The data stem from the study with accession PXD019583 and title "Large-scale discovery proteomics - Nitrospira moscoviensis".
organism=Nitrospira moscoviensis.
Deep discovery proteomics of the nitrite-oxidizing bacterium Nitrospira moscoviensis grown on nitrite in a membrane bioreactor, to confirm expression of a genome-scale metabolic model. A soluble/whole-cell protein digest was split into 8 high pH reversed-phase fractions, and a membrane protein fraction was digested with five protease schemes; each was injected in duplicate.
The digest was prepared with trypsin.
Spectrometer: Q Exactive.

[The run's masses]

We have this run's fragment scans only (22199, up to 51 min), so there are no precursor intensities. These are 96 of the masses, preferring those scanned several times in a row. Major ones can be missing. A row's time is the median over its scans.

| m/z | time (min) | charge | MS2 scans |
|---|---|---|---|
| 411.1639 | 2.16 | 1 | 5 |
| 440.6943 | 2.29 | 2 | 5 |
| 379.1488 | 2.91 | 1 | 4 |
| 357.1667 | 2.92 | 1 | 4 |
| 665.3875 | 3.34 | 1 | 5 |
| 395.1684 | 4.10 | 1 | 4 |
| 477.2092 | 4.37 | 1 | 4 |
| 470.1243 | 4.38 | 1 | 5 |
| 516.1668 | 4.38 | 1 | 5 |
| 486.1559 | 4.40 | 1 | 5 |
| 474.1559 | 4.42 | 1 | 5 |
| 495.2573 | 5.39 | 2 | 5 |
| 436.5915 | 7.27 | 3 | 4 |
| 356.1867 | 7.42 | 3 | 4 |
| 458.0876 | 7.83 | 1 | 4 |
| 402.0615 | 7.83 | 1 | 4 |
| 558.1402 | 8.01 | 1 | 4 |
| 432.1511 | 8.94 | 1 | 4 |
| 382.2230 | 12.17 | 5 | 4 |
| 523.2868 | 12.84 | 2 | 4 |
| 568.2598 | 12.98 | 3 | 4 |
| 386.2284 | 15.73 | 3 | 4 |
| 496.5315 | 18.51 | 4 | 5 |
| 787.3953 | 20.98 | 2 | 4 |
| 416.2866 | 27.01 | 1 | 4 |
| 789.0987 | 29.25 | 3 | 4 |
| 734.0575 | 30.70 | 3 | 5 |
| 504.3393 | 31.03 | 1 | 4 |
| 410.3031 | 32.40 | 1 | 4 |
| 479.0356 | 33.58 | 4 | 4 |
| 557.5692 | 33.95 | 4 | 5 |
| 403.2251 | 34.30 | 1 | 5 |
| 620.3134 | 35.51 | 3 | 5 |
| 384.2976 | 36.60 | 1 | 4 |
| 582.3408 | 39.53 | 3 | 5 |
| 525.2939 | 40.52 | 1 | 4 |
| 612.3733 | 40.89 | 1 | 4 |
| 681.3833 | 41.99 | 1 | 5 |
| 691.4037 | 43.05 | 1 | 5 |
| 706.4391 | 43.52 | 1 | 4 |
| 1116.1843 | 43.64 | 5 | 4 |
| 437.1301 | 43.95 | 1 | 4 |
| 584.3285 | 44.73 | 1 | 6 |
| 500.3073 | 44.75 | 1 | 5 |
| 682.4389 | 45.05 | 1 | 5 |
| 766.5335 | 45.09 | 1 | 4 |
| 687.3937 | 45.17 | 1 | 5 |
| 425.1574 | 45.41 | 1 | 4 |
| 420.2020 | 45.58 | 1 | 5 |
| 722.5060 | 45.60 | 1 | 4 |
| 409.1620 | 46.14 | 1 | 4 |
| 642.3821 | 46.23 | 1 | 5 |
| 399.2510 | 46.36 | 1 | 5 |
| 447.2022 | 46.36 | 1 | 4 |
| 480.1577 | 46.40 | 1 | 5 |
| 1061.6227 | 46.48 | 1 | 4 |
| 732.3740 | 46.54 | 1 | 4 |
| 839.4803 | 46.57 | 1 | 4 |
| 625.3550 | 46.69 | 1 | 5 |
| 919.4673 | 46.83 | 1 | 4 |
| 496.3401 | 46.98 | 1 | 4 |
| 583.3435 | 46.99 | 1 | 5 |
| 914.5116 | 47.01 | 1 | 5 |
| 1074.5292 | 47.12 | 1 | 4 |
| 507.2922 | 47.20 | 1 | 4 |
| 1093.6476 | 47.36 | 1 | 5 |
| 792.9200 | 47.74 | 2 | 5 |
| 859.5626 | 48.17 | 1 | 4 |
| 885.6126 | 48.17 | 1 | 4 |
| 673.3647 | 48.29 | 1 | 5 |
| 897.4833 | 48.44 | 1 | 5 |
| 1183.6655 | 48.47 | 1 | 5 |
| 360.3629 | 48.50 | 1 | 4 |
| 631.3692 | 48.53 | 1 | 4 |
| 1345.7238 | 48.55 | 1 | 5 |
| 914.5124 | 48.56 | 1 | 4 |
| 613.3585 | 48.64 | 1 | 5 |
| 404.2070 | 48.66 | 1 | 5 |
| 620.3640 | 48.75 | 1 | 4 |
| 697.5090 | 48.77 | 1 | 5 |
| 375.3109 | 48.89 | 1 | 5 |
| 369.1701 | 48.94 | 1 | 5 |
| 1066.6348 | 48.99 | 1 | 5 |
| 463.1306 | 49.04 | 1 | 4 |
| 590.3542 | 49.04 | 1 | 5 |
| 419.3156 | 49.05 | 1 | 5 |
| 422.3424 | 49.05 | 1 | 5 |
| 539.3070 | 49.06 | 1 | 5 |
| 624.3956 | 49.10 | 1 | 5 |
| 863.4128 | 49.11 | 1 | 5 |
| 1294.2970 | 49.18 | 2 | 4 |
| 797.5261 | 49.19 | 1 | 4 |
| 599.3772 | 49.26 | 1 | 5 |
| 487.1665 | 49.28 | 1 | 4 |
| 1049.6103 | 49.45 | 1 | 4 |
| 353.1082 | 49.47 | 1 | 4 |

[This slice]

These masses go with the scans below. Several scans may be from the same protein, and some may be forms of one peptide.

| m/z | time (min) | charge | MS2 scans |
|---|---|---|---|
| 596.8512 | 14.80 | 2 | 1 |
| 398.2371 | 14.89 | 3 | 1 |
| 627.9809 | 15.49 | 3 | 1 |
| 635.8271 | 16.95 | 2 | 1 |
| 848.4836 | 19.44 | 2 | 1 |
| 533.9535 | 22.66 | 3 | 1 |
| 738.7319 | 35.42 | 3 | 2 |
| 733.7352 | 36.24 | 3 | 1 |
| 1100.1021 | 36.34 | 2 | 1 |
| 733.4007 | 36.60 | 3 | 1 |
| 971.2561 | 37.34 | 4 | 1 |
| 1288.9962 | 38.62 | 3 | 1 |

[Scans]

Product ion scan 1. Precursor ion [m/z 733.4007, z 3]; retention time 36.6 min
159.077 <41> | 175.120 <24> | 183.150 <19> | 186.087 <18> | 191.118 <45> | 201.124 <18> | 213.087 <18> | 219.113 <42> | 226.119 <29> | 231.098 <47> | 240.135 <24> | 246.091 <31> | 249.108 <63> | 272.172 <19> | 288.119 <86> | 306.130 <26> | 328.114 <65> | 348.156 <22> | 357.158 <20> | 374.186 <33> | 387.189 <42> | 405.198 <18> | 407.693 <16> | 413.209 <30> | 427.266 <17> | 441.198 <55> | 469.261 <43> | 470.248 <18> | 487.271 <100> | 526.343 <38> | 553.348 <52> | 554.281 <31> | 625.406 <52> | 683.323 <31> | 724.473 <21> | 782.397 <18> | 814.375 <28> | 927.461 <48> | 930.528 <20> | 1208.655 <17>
Match: MNKLPDDIIEVGQKLVVGTE
Confidence: 90%
Lower-ranked matches: none
Source protein: LysM domain-containing protein (NITMOv2_2298, A0A0K2GCW8)
Annotated peaks:
159.077 <41> [int. GT] | 175.120 <24> [?] | 183.150 <19> [?] | 186.087 <18> [int. GQ] | 191.118 <45> [?] | 201.124 <18> [?] | 213.087 <18> [int. PD] | 219.113 <42> [?] | 226.119 <29> [?] | 231.098 <47> [y2-H2O] | 240.135 <24> [?] | 246.091 <31> [b2] | 249.108 <63> [y2] | 272.172 <19> [?] | 288.119 <86> [y3-H2O] | 306.130 <26> [y3] | 328.114 <65> [int. PDD] | 348.156 <22> [?] | 357.158 <20> [b3-NH3] | 374.186 <33> [b3] | 387.189 <42> [y4-H2O] | 405.198 <18> [y4] | 407.693 <16> [b7^2] | 413.209 <30> [?] | 427.266 <17> [int. GQKL] | 441.198 <55> [int. LPDD] | 469.261 <43> [b4-H2O] | 470.248 <18> [b4-NH3] | 487.271 <100> [b4] | 526.343 <38> [?] | 553.348 <52> [?] | 554.281 <31> [int. PDDII] | 625.406 <52> [?] | 683.323 <31> [int. PDDIIE] | 724.473 <21> [?] | 782.397 <18> [?] | 814.375 <28> [b7] | 927.461 <48> [b8] | 930.528 <20> [y9] | 1208.655 <17> [?]

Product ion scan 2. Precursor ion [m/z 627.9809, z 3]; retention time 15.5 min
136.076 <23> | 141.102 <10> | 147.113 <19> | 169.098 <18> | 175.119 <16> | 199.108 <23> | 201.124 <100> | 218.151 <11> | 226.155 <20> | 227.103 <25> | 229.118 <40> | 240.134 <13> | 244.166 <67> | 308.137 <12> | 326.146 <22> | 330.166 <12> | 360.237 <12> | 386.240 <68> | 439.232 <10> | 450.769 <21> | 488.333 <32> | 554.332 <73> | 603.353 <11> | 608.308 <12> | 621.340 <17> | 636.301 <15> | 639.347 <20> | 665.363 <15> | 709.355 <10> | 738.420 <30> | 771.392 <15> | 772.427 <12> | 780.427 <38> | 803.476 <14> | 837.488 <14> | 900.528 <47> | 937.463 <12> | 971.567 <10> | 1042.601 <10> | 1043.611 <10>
Match: DLTPKDTPSM[+15.9949]PEPAPAAK
Confidence: 90%
Lower-ranked matches: none
Source protein: LysM domain-containing protein (NITMOv2_2298, A0A0K2GCW8)
Annotated peaks:
136.076 <23> [?] | 141.102 <10> [int. PA-CO] | 147.113 <19> [y1] | 169.098 <18> [int. PA] | 175.119 <16> [?] | 199.108 <23> [int. TP] | 201.124 <100> [a2] | 218.151 <11> [y2] | 226.155 <20> [int. PK] | 227.103 <25> [int. PE] | 229.118 <40> [b2] | 240.134 <13> [int. APA] | 244.166 <67> [?] | 308.137 <12> [?] | 326.146 <22> [?] | 330.166 <12> [b3] | 360.237 <12> [?] | 386.240 <68> [y4] | 439.232 <10> [?] | 450.769 <21> [?] | 488.333 <32> [?] | 554.332 <73> [y6] | 603.353 <11> [?] | 608.308 <12> [?] | 621.340 <17> [?] | 636.301 <15> [?] | 639.347 <20> [?] | 665.363 <15> [y7-H2O] | 709.355 <10> [?] | 738.420 <30> [?] | 771.392 <15> [b7] | 772.427 <12> [?] | 780.427 <38> [y8] | 803.476 <14> [?] | 837.488 <14> [?] | 900.528 <47> [?] | 937.463 <12> [b9-H2O] | 971.567 <10> [?] | 1042.601 <10> [?] | 1043.611 <10> [?]
Probable second peptide in the scan: TSHITVVVAAPSLDGKRK, 3+, precursor 627.03. Ions: b3 326.146, b4 439.232, y4 488.333, b6 639.347, b7 738.420, y7 803.476, b8 837.488, y8 900.528, y9 971.567, y10 1042.601

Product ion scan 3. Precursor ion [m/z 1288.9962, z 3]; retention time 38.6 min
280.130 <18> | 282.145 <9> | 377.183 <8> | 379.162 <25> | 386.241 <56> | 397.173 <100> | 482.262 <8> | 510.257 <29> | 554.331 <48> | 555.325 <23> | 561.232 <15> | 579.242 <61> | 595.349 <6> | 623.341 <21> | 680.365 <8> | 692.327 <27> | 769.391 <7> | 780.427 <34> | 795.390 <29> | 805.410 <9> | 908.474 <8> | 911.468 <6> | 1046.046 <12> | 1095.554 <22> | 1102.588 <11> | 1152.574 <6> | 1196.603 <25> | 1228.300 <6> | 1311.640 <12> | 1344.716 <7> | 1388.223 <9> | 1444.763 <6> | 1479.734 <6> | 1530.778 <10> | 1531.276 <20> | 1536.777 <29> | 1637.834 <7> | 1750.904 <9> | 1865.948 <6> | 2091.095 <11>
Against scan 2, the neutral mass is about 1983.05 Da heavier. The peaks in common include scan 2's y4, y6 and y8.
Match: [-17.0265]-QAPPSDLLGDLSGLQADLPKDLTPKDTPSMPEPAPAAK
Confidence: 99%
Lower-ranked matches: none
Source protein: LysM domain-containing protein (NITMOv2_2298, A0A0K2GCW8)
Annotated peaks:
280.130 <18> [b3] | 282.145 <9> [int. PPS] | 377.183 <8> [b4] | 379.162 <25> [?] | 386.241 <56> [y4] | 397.173 <100> [int. PPSD] | 482.262 <8> [?] | 510.257 <29> [int. PPSDL] | 554.331 <48> [y6] | 555.325 <23> [?] | 561.232 <15> [b6-H2O] | 579.242 <61> [b6] | 595.349 <6> [?] | 623.341 <21> [int. PPSDLL] | 680.365 <8> [?] | 692.327 <27> [b7] | 769.391 <7> [?] | 780.427 <34> [y8] | 795.390 <29> [?] | 805.410 <9> [b8] | 908.474 <8> [?] | 911.468 <6> [y9] | 1046.046 <12> [y20^2] | 1095.554 <22> [y11] | 1102.588 <11> [y21^2] | 1152.574 <6> [?] | 1196.603 <25> [y12] | 1228.300 <6> [y36^3] | 1311.640 <12> [y13] | 1344.716 <7> [y26^2] | 1388.223 <9> [y27^2] | 1444.763 <6> [y28^2] | 1479.734 <6> [?] | 1530.778 <10> [y30^2] | 1531.276 <20> [y30^2 M+1] | 1536.777 <29> [y15] | 1637.834 <7> [y16] | 1750.904 <9> [y17] | 1865.948 <6> [y18] | 2091.095 <11> [y20]

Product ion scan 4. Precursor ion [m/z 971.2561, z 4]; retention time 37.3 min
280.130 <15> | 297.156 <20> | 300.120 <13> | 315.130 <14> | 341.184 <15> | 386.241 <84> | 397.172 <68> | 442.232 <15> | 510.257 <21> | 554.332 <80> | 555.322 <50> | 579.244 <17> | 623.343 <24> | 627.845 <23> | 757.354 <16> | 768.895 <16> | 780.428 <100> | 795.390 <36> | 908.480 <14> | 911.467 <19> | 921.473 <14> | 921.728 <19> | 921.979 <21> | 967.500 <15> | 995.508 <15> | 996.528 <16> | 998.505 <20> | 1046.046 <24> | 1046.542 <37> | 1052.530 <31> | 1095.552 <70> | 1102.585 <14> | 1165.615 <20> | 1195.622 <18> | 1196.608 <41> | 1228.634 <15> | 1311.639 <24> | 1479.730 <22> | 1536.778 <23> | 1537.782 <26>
Against scan 3, this peptide measures about 17.03 Da heavier. Shared peaks include that scan's y8, y9, y11, y12, y13, y15, y20^2 and y21^2. Moved by the same mass: scan 3's b3 to 297.156.
Match: QAPPSDLLGDLSGLQADLPKDLTPKDTPSMPEPAPAAK
Confidence: 90%
Lower-ranked matches: none
Source protein: LysM domain-containing protein (NITMOv2_2298, A0A0K2GCW8)
Annotated peaks:
280.130 <15> [b3-NH3] | 297.156 <20> [b3] | 300.120 <13> [int. PSD] | 315.130 <14> [int. QAD] | 341.184 <15> [int. PKD] | 386.241 <84> [y4] | 397.172 <68> [int. PPSD] | 442.232 <15> [int. TPKD] | 510.257 <21> [int. PPSDL] | 554.332 <80> [y6] | 555.322 <50> [?] | 579.244 <17> [b6-NH3] | 623.343 <24> [int. PPSDLL] | 627.845 <23> [?] | 757.354 <16> [?] | 768.895 <16> [y15^2] | 780.428 <100> [y8] | 795.390 <36> [?] | 908.480 <14> [?] | 911.467 <19> [y9] | 921.473 <14> [?] | 921.728 <19> [?] | 921.979 <21> [?] | 967.500 <15> [?] | 995.508 <15> [?] | 996.528 <16> [?] | 998.505 <20> [y10] | 1046.046 <24> [y20^2] | 1046.542 <37> [y20^2 M+1] | 1052.530 <31> [?] | 1095.552 <70> [y11] | 1102.585 <14> [y21^2] | 1165.615 <20> [?] | 1195.622 <18> [y23^2] | 1196.608 <41> [y12] | 1228.634 <15> [?] | 1311.639 <24> [y13] | 1479.730 <22> [?] | 1536.778 <23> [y15] | 1537.782 <26> [y15 M+1]

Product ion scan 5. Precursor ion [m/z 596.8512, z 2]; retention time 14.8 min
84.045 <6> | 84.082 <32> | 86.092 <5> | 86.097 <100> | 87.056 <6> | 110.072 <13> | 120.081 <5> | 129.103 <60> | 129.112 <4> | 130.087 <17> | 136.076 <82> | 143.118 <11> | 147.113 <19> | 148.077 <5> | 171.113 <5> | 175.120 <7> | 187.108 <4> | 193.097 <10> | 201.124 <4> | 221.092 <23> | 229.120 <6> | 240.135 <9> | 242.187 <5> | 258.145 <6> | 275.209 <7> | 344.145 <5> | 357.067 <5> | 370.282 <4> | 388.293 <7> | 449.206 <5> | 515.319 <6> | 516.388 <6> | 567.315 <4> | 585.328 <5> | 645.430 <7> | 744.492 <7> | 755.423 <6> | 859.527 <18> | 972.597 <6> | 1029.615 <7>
Match: YGIDVEKLKK
Confidence: 99%
Lower-ranked matches: none
Source protein: LysM domain-containing protein (NITMOv2_2298, A0A0K2GCW8)
Annotated peaks:
84.045 <6> [E-H2O immonium] | 84.082 <32> [K-NH3 immonium] | 86.092 <5> [?] | 86.097 <100> [L/I immonium] | 87.056 <6> [?] | 110.072 <13> [?] | 120.081 <5> [?] | 129.103 <60> [y1-H2O] | 129.112 <4> [?] | 130.087 <17> [y1-NH3] | 136.076 <82> [Y immonium] | 143.118 <11> [int. GI-CO] | 147.113 <19> [y1] | 148.077 <5> [?] | 171.113 <5> [int. GI] | 175.120 <7> [?] | 187.108 <4> [?] | 193.097 <10> [a2] | 201.124 <4> [int. ID-CO] | 221.092 <23> [b2] | 229.120 <6> [int. ID] | 240.135 <9> [int. EK-H2O] | 242.187 <5> [int. KL] | 258.145 <6> [int. EK] | 275.209 <7> [y2] | 344.145 <5> [int. DVE] | 357.067 <5> [?] | 370.282 <4> [y3-H2O] | 388.293 <7> [y3] | 449.206 <5> [b4] | 515.319 <6> [y9^2] | 516.388 <6> [y4] | 567.315 <4> [?] | 585.328 <5> [?] | 645.430 <7> [y5] | 744.492 <7> [y6] | 755.423 <6> [?] | 859.527 <18> [y7] | 972.597 <6> [y8] | 1029.615 <7> [?]

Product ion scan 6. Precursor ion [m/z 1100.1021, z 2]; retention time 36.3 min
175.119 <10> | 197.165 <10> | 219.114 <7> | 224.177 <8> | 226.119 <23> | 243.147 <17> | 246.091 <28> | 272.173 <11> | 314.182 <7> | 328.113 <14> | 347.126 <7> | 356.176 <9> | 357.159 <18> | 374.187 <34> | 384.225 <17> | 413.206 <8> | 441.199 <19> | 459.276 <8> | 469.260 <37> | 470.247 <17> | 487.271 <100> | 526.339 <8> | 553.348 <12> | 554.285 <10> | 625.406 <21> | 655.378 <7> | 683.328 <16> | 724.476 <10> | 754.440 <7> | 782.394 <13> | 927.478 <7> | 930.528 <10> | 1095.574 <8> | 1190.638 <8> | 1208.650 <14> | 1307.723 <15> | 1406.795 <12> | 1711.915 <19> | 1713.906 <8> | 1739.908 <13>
Match: MNKLPDDIIEVGQKLVVGTE isolated at M+1
Confidence: 90%
Lower-ranked matches: none
Source protein: LysM domain-containing protein (NITMOv2_2298, A0A0K2GCW8)
Annotated peaks:
175.119 <10> [?] | 197.165 <10> [?] | 219.114 <7> [?] | 224.177 <8> [?] | 226.119 <23> [?] | 243.147 <17> [int. NK] | 246.091 <28> [b2] | 272.173 <11> [?] | 314.182 <7> [int. GQK] | 328.113 <14> [int. PDD] | 347.126 <7> [?] | 356.176 <9> [b3-H2O] | 357.159 <18> [b3-NH3] | 374.187 <34> [b3] | 384.225 <17> [?] | 413.206 <8> [?] | 441.199 <19> [int. LPDD] | 459.276 <8> [a4] | 469.260 <37> [b4-H2O] | 470.247 <17> [b4-NH3] | 487.271 <100> [b4] | 526.339 <8> [?] | 553.348 <12> [?] | 554.285 <10> [int. PDDII] | 625.406 <21> [?] | 655.378 <7> [?] | 683.328 <16> [int. PDDIIE] | 724.476 <10> [?] | 754.440 <7> [?] | 782.394 <13> [?] | 927.478 <7> [?] | 930.528 <10> [y9] | 1095.574 <8> [?] | 1190.638 <8> [?] | 1208.650 <14> [?] | 1307.723 <15> [?] | 1406.795 <12> [?] | 1711.915 <19> [y16] | 1713.906 <8> [?] | 1739.908 <13> [?]

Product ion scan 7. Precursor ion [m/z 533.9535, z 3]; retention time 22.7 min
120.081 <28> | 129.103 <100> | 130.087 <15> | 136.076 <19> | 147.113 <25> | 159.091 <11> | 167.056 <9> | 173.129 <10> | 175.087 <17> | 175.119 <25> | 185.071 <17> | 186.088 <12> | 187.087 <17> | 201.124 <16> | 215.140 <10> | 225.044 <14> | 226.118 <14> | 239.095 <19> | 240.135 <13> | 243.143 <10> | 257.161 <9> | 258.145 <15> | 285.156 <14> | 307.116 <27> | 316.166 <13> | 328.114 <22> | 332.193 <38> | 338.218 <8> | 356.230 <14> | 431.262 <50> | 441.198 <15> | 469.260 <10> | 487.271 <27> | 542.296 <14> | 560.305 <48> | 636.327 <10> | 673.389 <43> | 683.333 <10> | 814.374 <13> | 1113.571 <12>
Compared with scan 1, the neutral mass is about 598.34 Da lighter. Recurring here: that scan's b4 and b7. Moved by the same mass: that scan's y9 to 332.193 (y3 here).
Match: MNKLPDDIIEVGQK
Confidence: 99%
Lower-ranked matches: none
Source protein: LysM domain-containing protein (NITMOv2_2298, A0A0K2GCW8)
Annotated peaks:
120.081 <28> [?] | 129.103 <100> [y1-H2O] | 130.087 <15> [y1-NH3] | 136.076 <19> [?] | 147.113 <25> [y1] | 159.091 <11> [?] | 167.056 <9> [?] | 173.129 <10> [?] | 175.087 <17> [?] | 175.119 <25> [?] | 185.071 <17> [?] | 186.088 <12> [?] | 187.087 <17> [?] | 201.124 <16> [?] | 215.140 <10> [?] | 225.044 <14> [?] | 226.118 <14> [?] | 239.095 <19> [?] | 240.135 <13> [?] | 243.143 <10> [?] | 257.161 <9> [y2-H2O] | 258.145 <15> [y2-NH3] | 285.156 <14> [int. VGQ] | 307.116 <27> [?] | 316.166 <13> [?] | 328.114 <22> [int. PDD] | 332.193 <38> [y3] | 338.218 <8> [?] | 356.230 <14> [int. NKL] | 431.262 <50> [y4] | 441.198 <15> [int. LPDD] | 469.260 <10> [b4-H2O] | 487.271 <27> [b4] | 542.296 <14> [y5-H2O] | 560.305 <48> [y5] | 636.327 <10> [?] | 673.389 <43> [y6] | 683.333 <10> [?] | 814.374 <13> [b7] | 1113.571 <12> [y10]

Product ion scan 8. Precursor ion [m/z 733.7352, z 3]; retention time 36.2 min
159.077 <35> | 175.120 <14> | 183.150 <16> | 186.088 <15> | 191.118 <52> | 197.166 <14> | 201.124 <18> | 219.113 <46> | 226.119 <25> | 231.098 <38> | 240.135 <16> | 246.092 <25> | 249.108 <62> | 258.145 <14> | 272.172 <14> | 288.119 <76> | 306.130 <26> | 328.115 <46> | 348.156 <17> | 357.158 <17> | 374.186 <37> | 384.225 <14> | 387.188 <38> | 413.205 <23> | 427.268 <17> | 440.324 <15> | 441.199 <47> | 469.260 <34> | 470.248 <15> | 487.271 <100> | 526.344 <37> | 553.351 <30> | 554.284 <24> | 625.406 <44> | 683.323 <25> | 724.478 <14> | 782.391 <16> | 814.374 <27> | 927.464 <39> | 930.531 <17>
Match: MNKLPDDIIEVGQKLVVGTE isolated at M+1
Confidence: 90%
Lower-ranked matches: none
Source protein: LysM domain-containing protein (NITMOv2_2298, A0A0K2GCW8)
Annotated peaks:
159.077 <35> [int. GT] | 175.120 <14> [?] | 183.150 <16> [?] | 186.088 <15> [int. GQ] | 191.118 <52> [?] | 197.166 <14> [?] | 201.124 <18> [?] | 219.113 <46> [?] | 226.119 <25> [?] | 231.098 <38> [y2-H2O] | 240.135 <16> [int. VGT-H2O] | 246.092 <25> [b2] | 249.108 <62> [y2] | 258.145 <14> [int. VGT] | 272.172 <14> [?] | 288.119 <76> [y3-H2O] | 306.130 <26> [y3] | 328.115 <46> [int. PDD] | 348.156 <17> [?] | 357.158 <17> [b3-NH3] | 374.186 <37> [b3] | 384.225 <14> [?] | 387.188 <38> [y4-H2O] | 413.205 <23> [?] | 427.268 <17> [int. GQKL] | 440.324 <15> [int. KLVV] | 441.199 <47> [int. LPDD] | 469.260 <34> [b4-H2O] | 470.248 <15> [b4-NH3] | 487.271 <100> [b4] | 526.344 <37> [?] | 553.351 <30> [?] | 554.284 <24> [int. PDDII] | 625.406 <44> [?] | 683.323 <25> [int. PDDIIE] | 724.478 <14> [?] | 782.391 <16> [?] | 814.374 <27> [b7] | 927.464 <39> [b8] | 930.531 <17> [y9]

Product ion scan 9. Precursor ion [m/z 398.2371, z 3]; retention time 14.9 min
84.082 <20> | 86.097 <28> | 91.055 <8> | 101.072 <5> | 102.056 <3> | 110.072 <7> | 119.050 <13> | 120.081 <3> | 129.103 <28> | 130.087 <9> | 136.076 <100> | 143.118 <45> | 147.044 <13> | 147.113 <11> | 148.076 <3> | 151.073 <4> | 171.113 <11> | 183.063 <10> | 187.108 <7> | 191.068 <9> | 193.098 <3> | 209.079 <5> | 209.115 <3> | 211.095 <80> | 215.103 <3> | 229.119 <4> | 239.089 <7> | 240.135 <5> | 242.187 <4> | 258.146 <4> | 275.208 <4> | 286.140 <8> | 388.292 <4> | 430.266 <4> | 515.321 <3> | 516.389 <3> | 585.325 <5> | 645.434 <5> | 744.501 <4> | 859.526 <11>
Same neutral mass as scan 5, in a different charge state and at about the same time. Recurring here: that scan's y1, y2, y3, y4, y5, y6, y7 and y9^2.
Match: YGIDVEKLKK
Confidence: 99%
Lower-ranked matches: none
Source protein: LysM domain-containing protein (NITMOv2_2298, A0A0K2GCW8)
Annotated peaks:
84.082 <20> [K-NH3 immonium] | 86.097 <28> [L/I immonium] | 91.055 <8> [?] | 101.072 <5> [?] | 102.056 <3> [E immonium] | 110.072 <7> [?] | 119.050 <13> [?] | 120.081 <3> [?] | 129.103 <28> [y1-H2O] | 130.087 <9> [y1-NH3] | 136.076 <100> [Y immonium] | 143.118 <45> [?] | 147.044 <13> [?] | 147.113 <11> [y1] | 148.076 <3> [?] | 151.073 <4> [?] | 171.113 <11> [?] | 183.063 <10> [?] | 187.108 <7> [?] | 191.068 <9> [?] | 193.098 <3> [a2] | 209.079 <5> [?] | 209.115 <3> [?] | 211.095 <80> [?] | 215.103 <3> [?] | 229.119 <4> [?] | 239.089 <7> [?] | 240.135 <5> [?] | 242.187 <4> [?] | 258.146 <4> [?] | 275.208 <4> [y2] | 286.140 <8> [int. GID] | 388.292 <4> [y3] | 430.266 <4> [y7^2] | 515.321 <3> [y9^2] | 516.389 <3> [y4] | 585.325 <5> [?] | 645.434 <5> [y5] | 744.501 <4> [y6] | 859.526 <11> [y7]

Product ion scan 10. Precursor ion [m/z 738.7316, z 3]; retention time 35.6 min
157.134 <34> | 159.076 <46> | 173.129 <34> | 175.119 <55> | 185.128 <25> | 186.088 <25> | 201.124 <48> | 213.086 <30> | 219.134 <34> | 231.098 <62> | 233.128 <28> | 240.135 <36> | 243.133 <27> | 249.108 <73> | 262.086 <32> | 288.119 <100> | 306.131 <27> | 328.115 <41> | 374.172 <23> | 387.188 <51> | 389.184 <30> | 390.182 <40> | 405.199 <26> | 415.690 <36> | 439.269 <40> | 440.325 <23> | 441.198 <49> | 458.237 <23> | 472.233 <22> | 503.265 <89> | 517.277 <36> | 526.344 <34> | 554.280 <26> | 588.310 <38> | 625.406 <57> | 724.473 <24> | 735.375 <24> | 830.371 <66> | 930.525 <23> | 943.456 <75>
Compared with scan 1, the neutral mass is about 15.99 Da heavier. Shared peaks include scan 1's y2, y3, y4 and y9. Shifted by that mass, divided by the ion's charge: that scan's b2 to 262.086, b3 to 390.182, b4 to 503.265, b7 to 830.371, b7^2 to 415.690.
Match: M[+15.9949]NKLPDDIIEVGQKLVVGTE
Confidence: 99%
Lower-ranked matches: none
Source protein: LysM domain-containing protein (NITMOv2_2298, A0A0K2GCW8)
Annotated peaks:
157.134 <34> [?] | 159.076 <46> [int. GT] | 173.129 <34> [?] | 175.119 <55> [?] | 185.128 <25> [?] | 186.088 <25> [int. GQ] | 201.124 <48> [?] | 213.086 <30> [int. PD] | 219.134 <34> [?] | 231.098 <62> [y2-H2O] | 233.128 <28> [?] | 240.135 <36> [?] | 243.133 <27> [b4-H2O^2] | 249.108 <73> [y2] | 262.086 <32> [b2] | 288.119 <100> [y3-H2O] | 306.131 <27> [y3] | 328.115 <41> [int. PDD] | 374.172 <23> [?] | 387.188 <51> [y4-H2O] | 389.184 <30> [?] | 390.182 <40> [b3] | 405.199 <26> [y4] | 415.690 <36> [b7^2] | 439.269 <40> [b4-CH4SO] | 440.325 <23> [int. KLVV] | 441.198 <49> [int. LPDD] | 458.237 <23> [?] | 472.233 <22> [b8^2] | 503.265 <89> [b4] | 517.277 <36> [?] | 526.344 <34> [?] | 554.280 <26> [int. PDDII] | 588.310 <38> [?] | 625.406 <57> [?] | 724.473 <24> [?] | 735.375 <24> [b13^2] | 830.371 <66> [b7] | 930.525 <23> [y9] | 943.456 <75> [b8]

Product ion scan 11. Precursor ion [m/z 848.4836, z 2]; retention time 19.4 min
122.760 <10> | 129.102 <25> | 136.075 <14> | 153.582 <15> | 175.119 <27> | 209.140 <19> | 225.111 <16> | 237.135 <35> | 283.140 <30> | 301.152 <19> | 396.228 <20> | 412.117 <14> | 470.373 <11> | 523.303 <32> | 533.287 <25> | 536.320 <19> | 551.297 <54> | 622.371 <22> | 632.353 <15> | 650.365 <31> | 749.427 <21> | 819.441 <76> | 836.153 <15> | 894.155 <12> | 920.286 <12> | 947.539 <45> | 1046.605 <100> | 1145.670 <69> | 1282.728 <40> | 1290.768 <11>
Match: AGATIHVVKPGETLFR
Confidence: 99%
Lower-ranked matches: none
Source protein: LysM domain-containing protein (NITMOv2_2298, A0A0K2GCW8)
Annotated peaks:
122.760 <10> [?] | 129.102 <25> [?] | 136.075 <14> [?] | 153.582 <15> [?] | 175.119 <27> [y1] | 209.140 <19> [int. HV-CO] | 225.111 <16> [?] | 237.135 <35> [int. HV] | 283.140 <30> [b4-H2O] | 301.152 <19> [b4] | 396.228 <20> [b5-H2O] | 412.117 <14> [?] | 470.373 <11> [?] | 523.303 <32> [a6] | 533.287 <25> [b6-H2O] | 536.320 <19> [y4] | 551.297 <54> [b6] | 622.371 <22> [a7] | 632.353 <15> [b7-H2O] | 650.365 <31> [b7] | 749.427 <21> [b8] | 819.441 <76> [y7] | 836.153 <15> [?] | 894.155 <12> [?] | 920.286 <12> [?] | 947.539 <45> [y8] | 1046.605 <100> [y9] | 1145.670 <69> [y10] | 1282.728 <40> [y11] | 1290.768 <11> [?]

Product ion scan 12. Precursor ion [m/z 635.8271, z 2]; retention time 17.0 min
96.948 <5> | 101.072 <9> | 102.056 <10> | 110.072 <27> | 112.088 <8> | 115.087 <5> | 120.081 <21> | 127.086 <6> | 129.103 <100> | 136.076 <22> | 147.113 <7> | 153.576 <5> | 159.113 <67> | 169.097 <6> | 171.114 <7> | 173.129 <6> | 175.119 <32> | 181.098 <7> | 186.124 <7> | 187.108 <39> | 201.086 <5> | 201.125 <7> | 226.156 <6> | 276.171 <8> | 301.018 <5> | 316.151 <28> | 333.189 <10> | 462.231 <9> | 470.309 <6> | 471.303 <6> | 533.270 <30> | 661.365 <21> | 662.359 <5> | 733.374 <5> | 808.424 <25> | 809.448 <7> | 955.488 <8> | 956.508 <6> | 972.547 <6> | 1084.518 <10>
Match: SVEFFKAEASR
Confidence: 99%
Lower-ranked matches: none
Source protein: CopG family transcriptional regulator (NITMOv2_3938, A0A0K2GH82)
Annotated peaks:
96.948 <5> [?] | 101.072 <9> [?] | 102.056 <10> [E immonium] | 110.072 <27> [?] | 112.088 <8> [R-NH3 immonium] | 115.087 <5> [?] | 120.081 <21> [F immonium] | 127.086 <6> [?] | 129.103 <100> [?] | 136.076 <22> [?] | 147.113 <7> [?] | 153.576 <5> [?] | 159.113 <67> [a2] | 169.097 <6> [b2-H2O] | 171.114 <7> [?] | 173.129 <6> [?] | 175.119 <32> [y1] | 181.098 <7> [?] | 186.124 <7> [?] | 187.108 <39> [b2] | 201.086 <5> [int. AE] | 201.125 <7> [?] | 226.156 <6> [?] | 276.171 <8> [int. FK] | 301.018 <5> [?] | 316.151 <28> [b3] | 333.189 <10> [y3] | 462.231 <9> [y4] | 470.309 <6> [?] | 471.303 <6> [?] | 533.270 <30> [y5] | 661.365 <21> [y6] | 662.359 <5> [?] | 733.374 <5> [?] | 808.424 <25> [?] | 809.448 <7> [?] | 955.488 <8> [?] | 956.508 <6> [?] | 972.547 <6> [?] | 1084.518 <10> [?]

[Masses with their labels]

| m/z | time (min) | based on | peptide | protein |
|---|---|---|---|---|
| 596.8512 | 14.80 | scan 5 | YGIDVEKLKK | LysM domain-containing protein (A0A0K2GCW8) |
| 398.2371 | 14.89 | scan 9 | YGIDVEKLKK | LysM domain-containing protein (A0A0K2GCW8) |
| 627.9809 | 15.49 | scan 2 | DLTPKDTPSM[+15.9949]PEPAPAAK | LysM domain-containing protein (A0A0K2GCW8) |
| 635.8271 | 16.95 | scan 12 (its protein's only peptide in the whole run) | SVEFFKAEASR | CopG family transcriptional regulator (A0A0K2GH82) (rests on one peptide) |
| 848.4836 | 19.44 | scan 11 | AGATIHVVKPGETLFR | LysM domain-containing protein (A0A0K2GCW8) |
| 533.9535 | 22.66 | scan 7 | MNKLPDDIIEVGQK | LysM domain-containing protein (A0A0K2GCW8) |
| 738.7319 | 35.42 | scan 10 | M[+15.9949]NKLPDDIIEVGQKLVVGTE | LysM domain-containing protein (A0A0K2GCW8) |
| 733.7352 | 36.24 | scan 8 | MNKLPDDIIEVGQKLVVGTE isolated at M+1 | LysM domain-containing protein (A0A0K2GCW8) |
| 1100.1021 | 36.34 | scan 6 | MNKLPDDIIEVGQKLVVGTE isolated at M+1 | LysM domain-containing protein (A0A0K2GCW8) |
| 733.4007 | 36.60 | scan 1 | MNKLPDDIIEVGQKLVVGTE | LysM domain-containing protein (A0A0K2GCW8) |
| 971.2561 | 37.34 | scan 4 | QAPPSDLLGDLSGLQADLPKDLTPKDTPSMPEPAPAAK | LysM domain-containing protein (A0A0K2GCW8) |
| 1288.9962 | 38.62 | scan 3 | [-17.0265]-QAPPSDLLGDLSGLQADLPKDLTPKDTPSMPEPAPAAK | LysM domain-containing protein (A0A0K2GCW8) |

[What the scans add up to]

- Scans 1, 2, 3, 4, 5, 6, 7, 8, 9, 10 and 11: 6 peptides of LysM domain-containing protein (NITMOv2_2298, A0A0K2GCW8). These scans cover residues 131-184 and 189-218 of its 218 residues.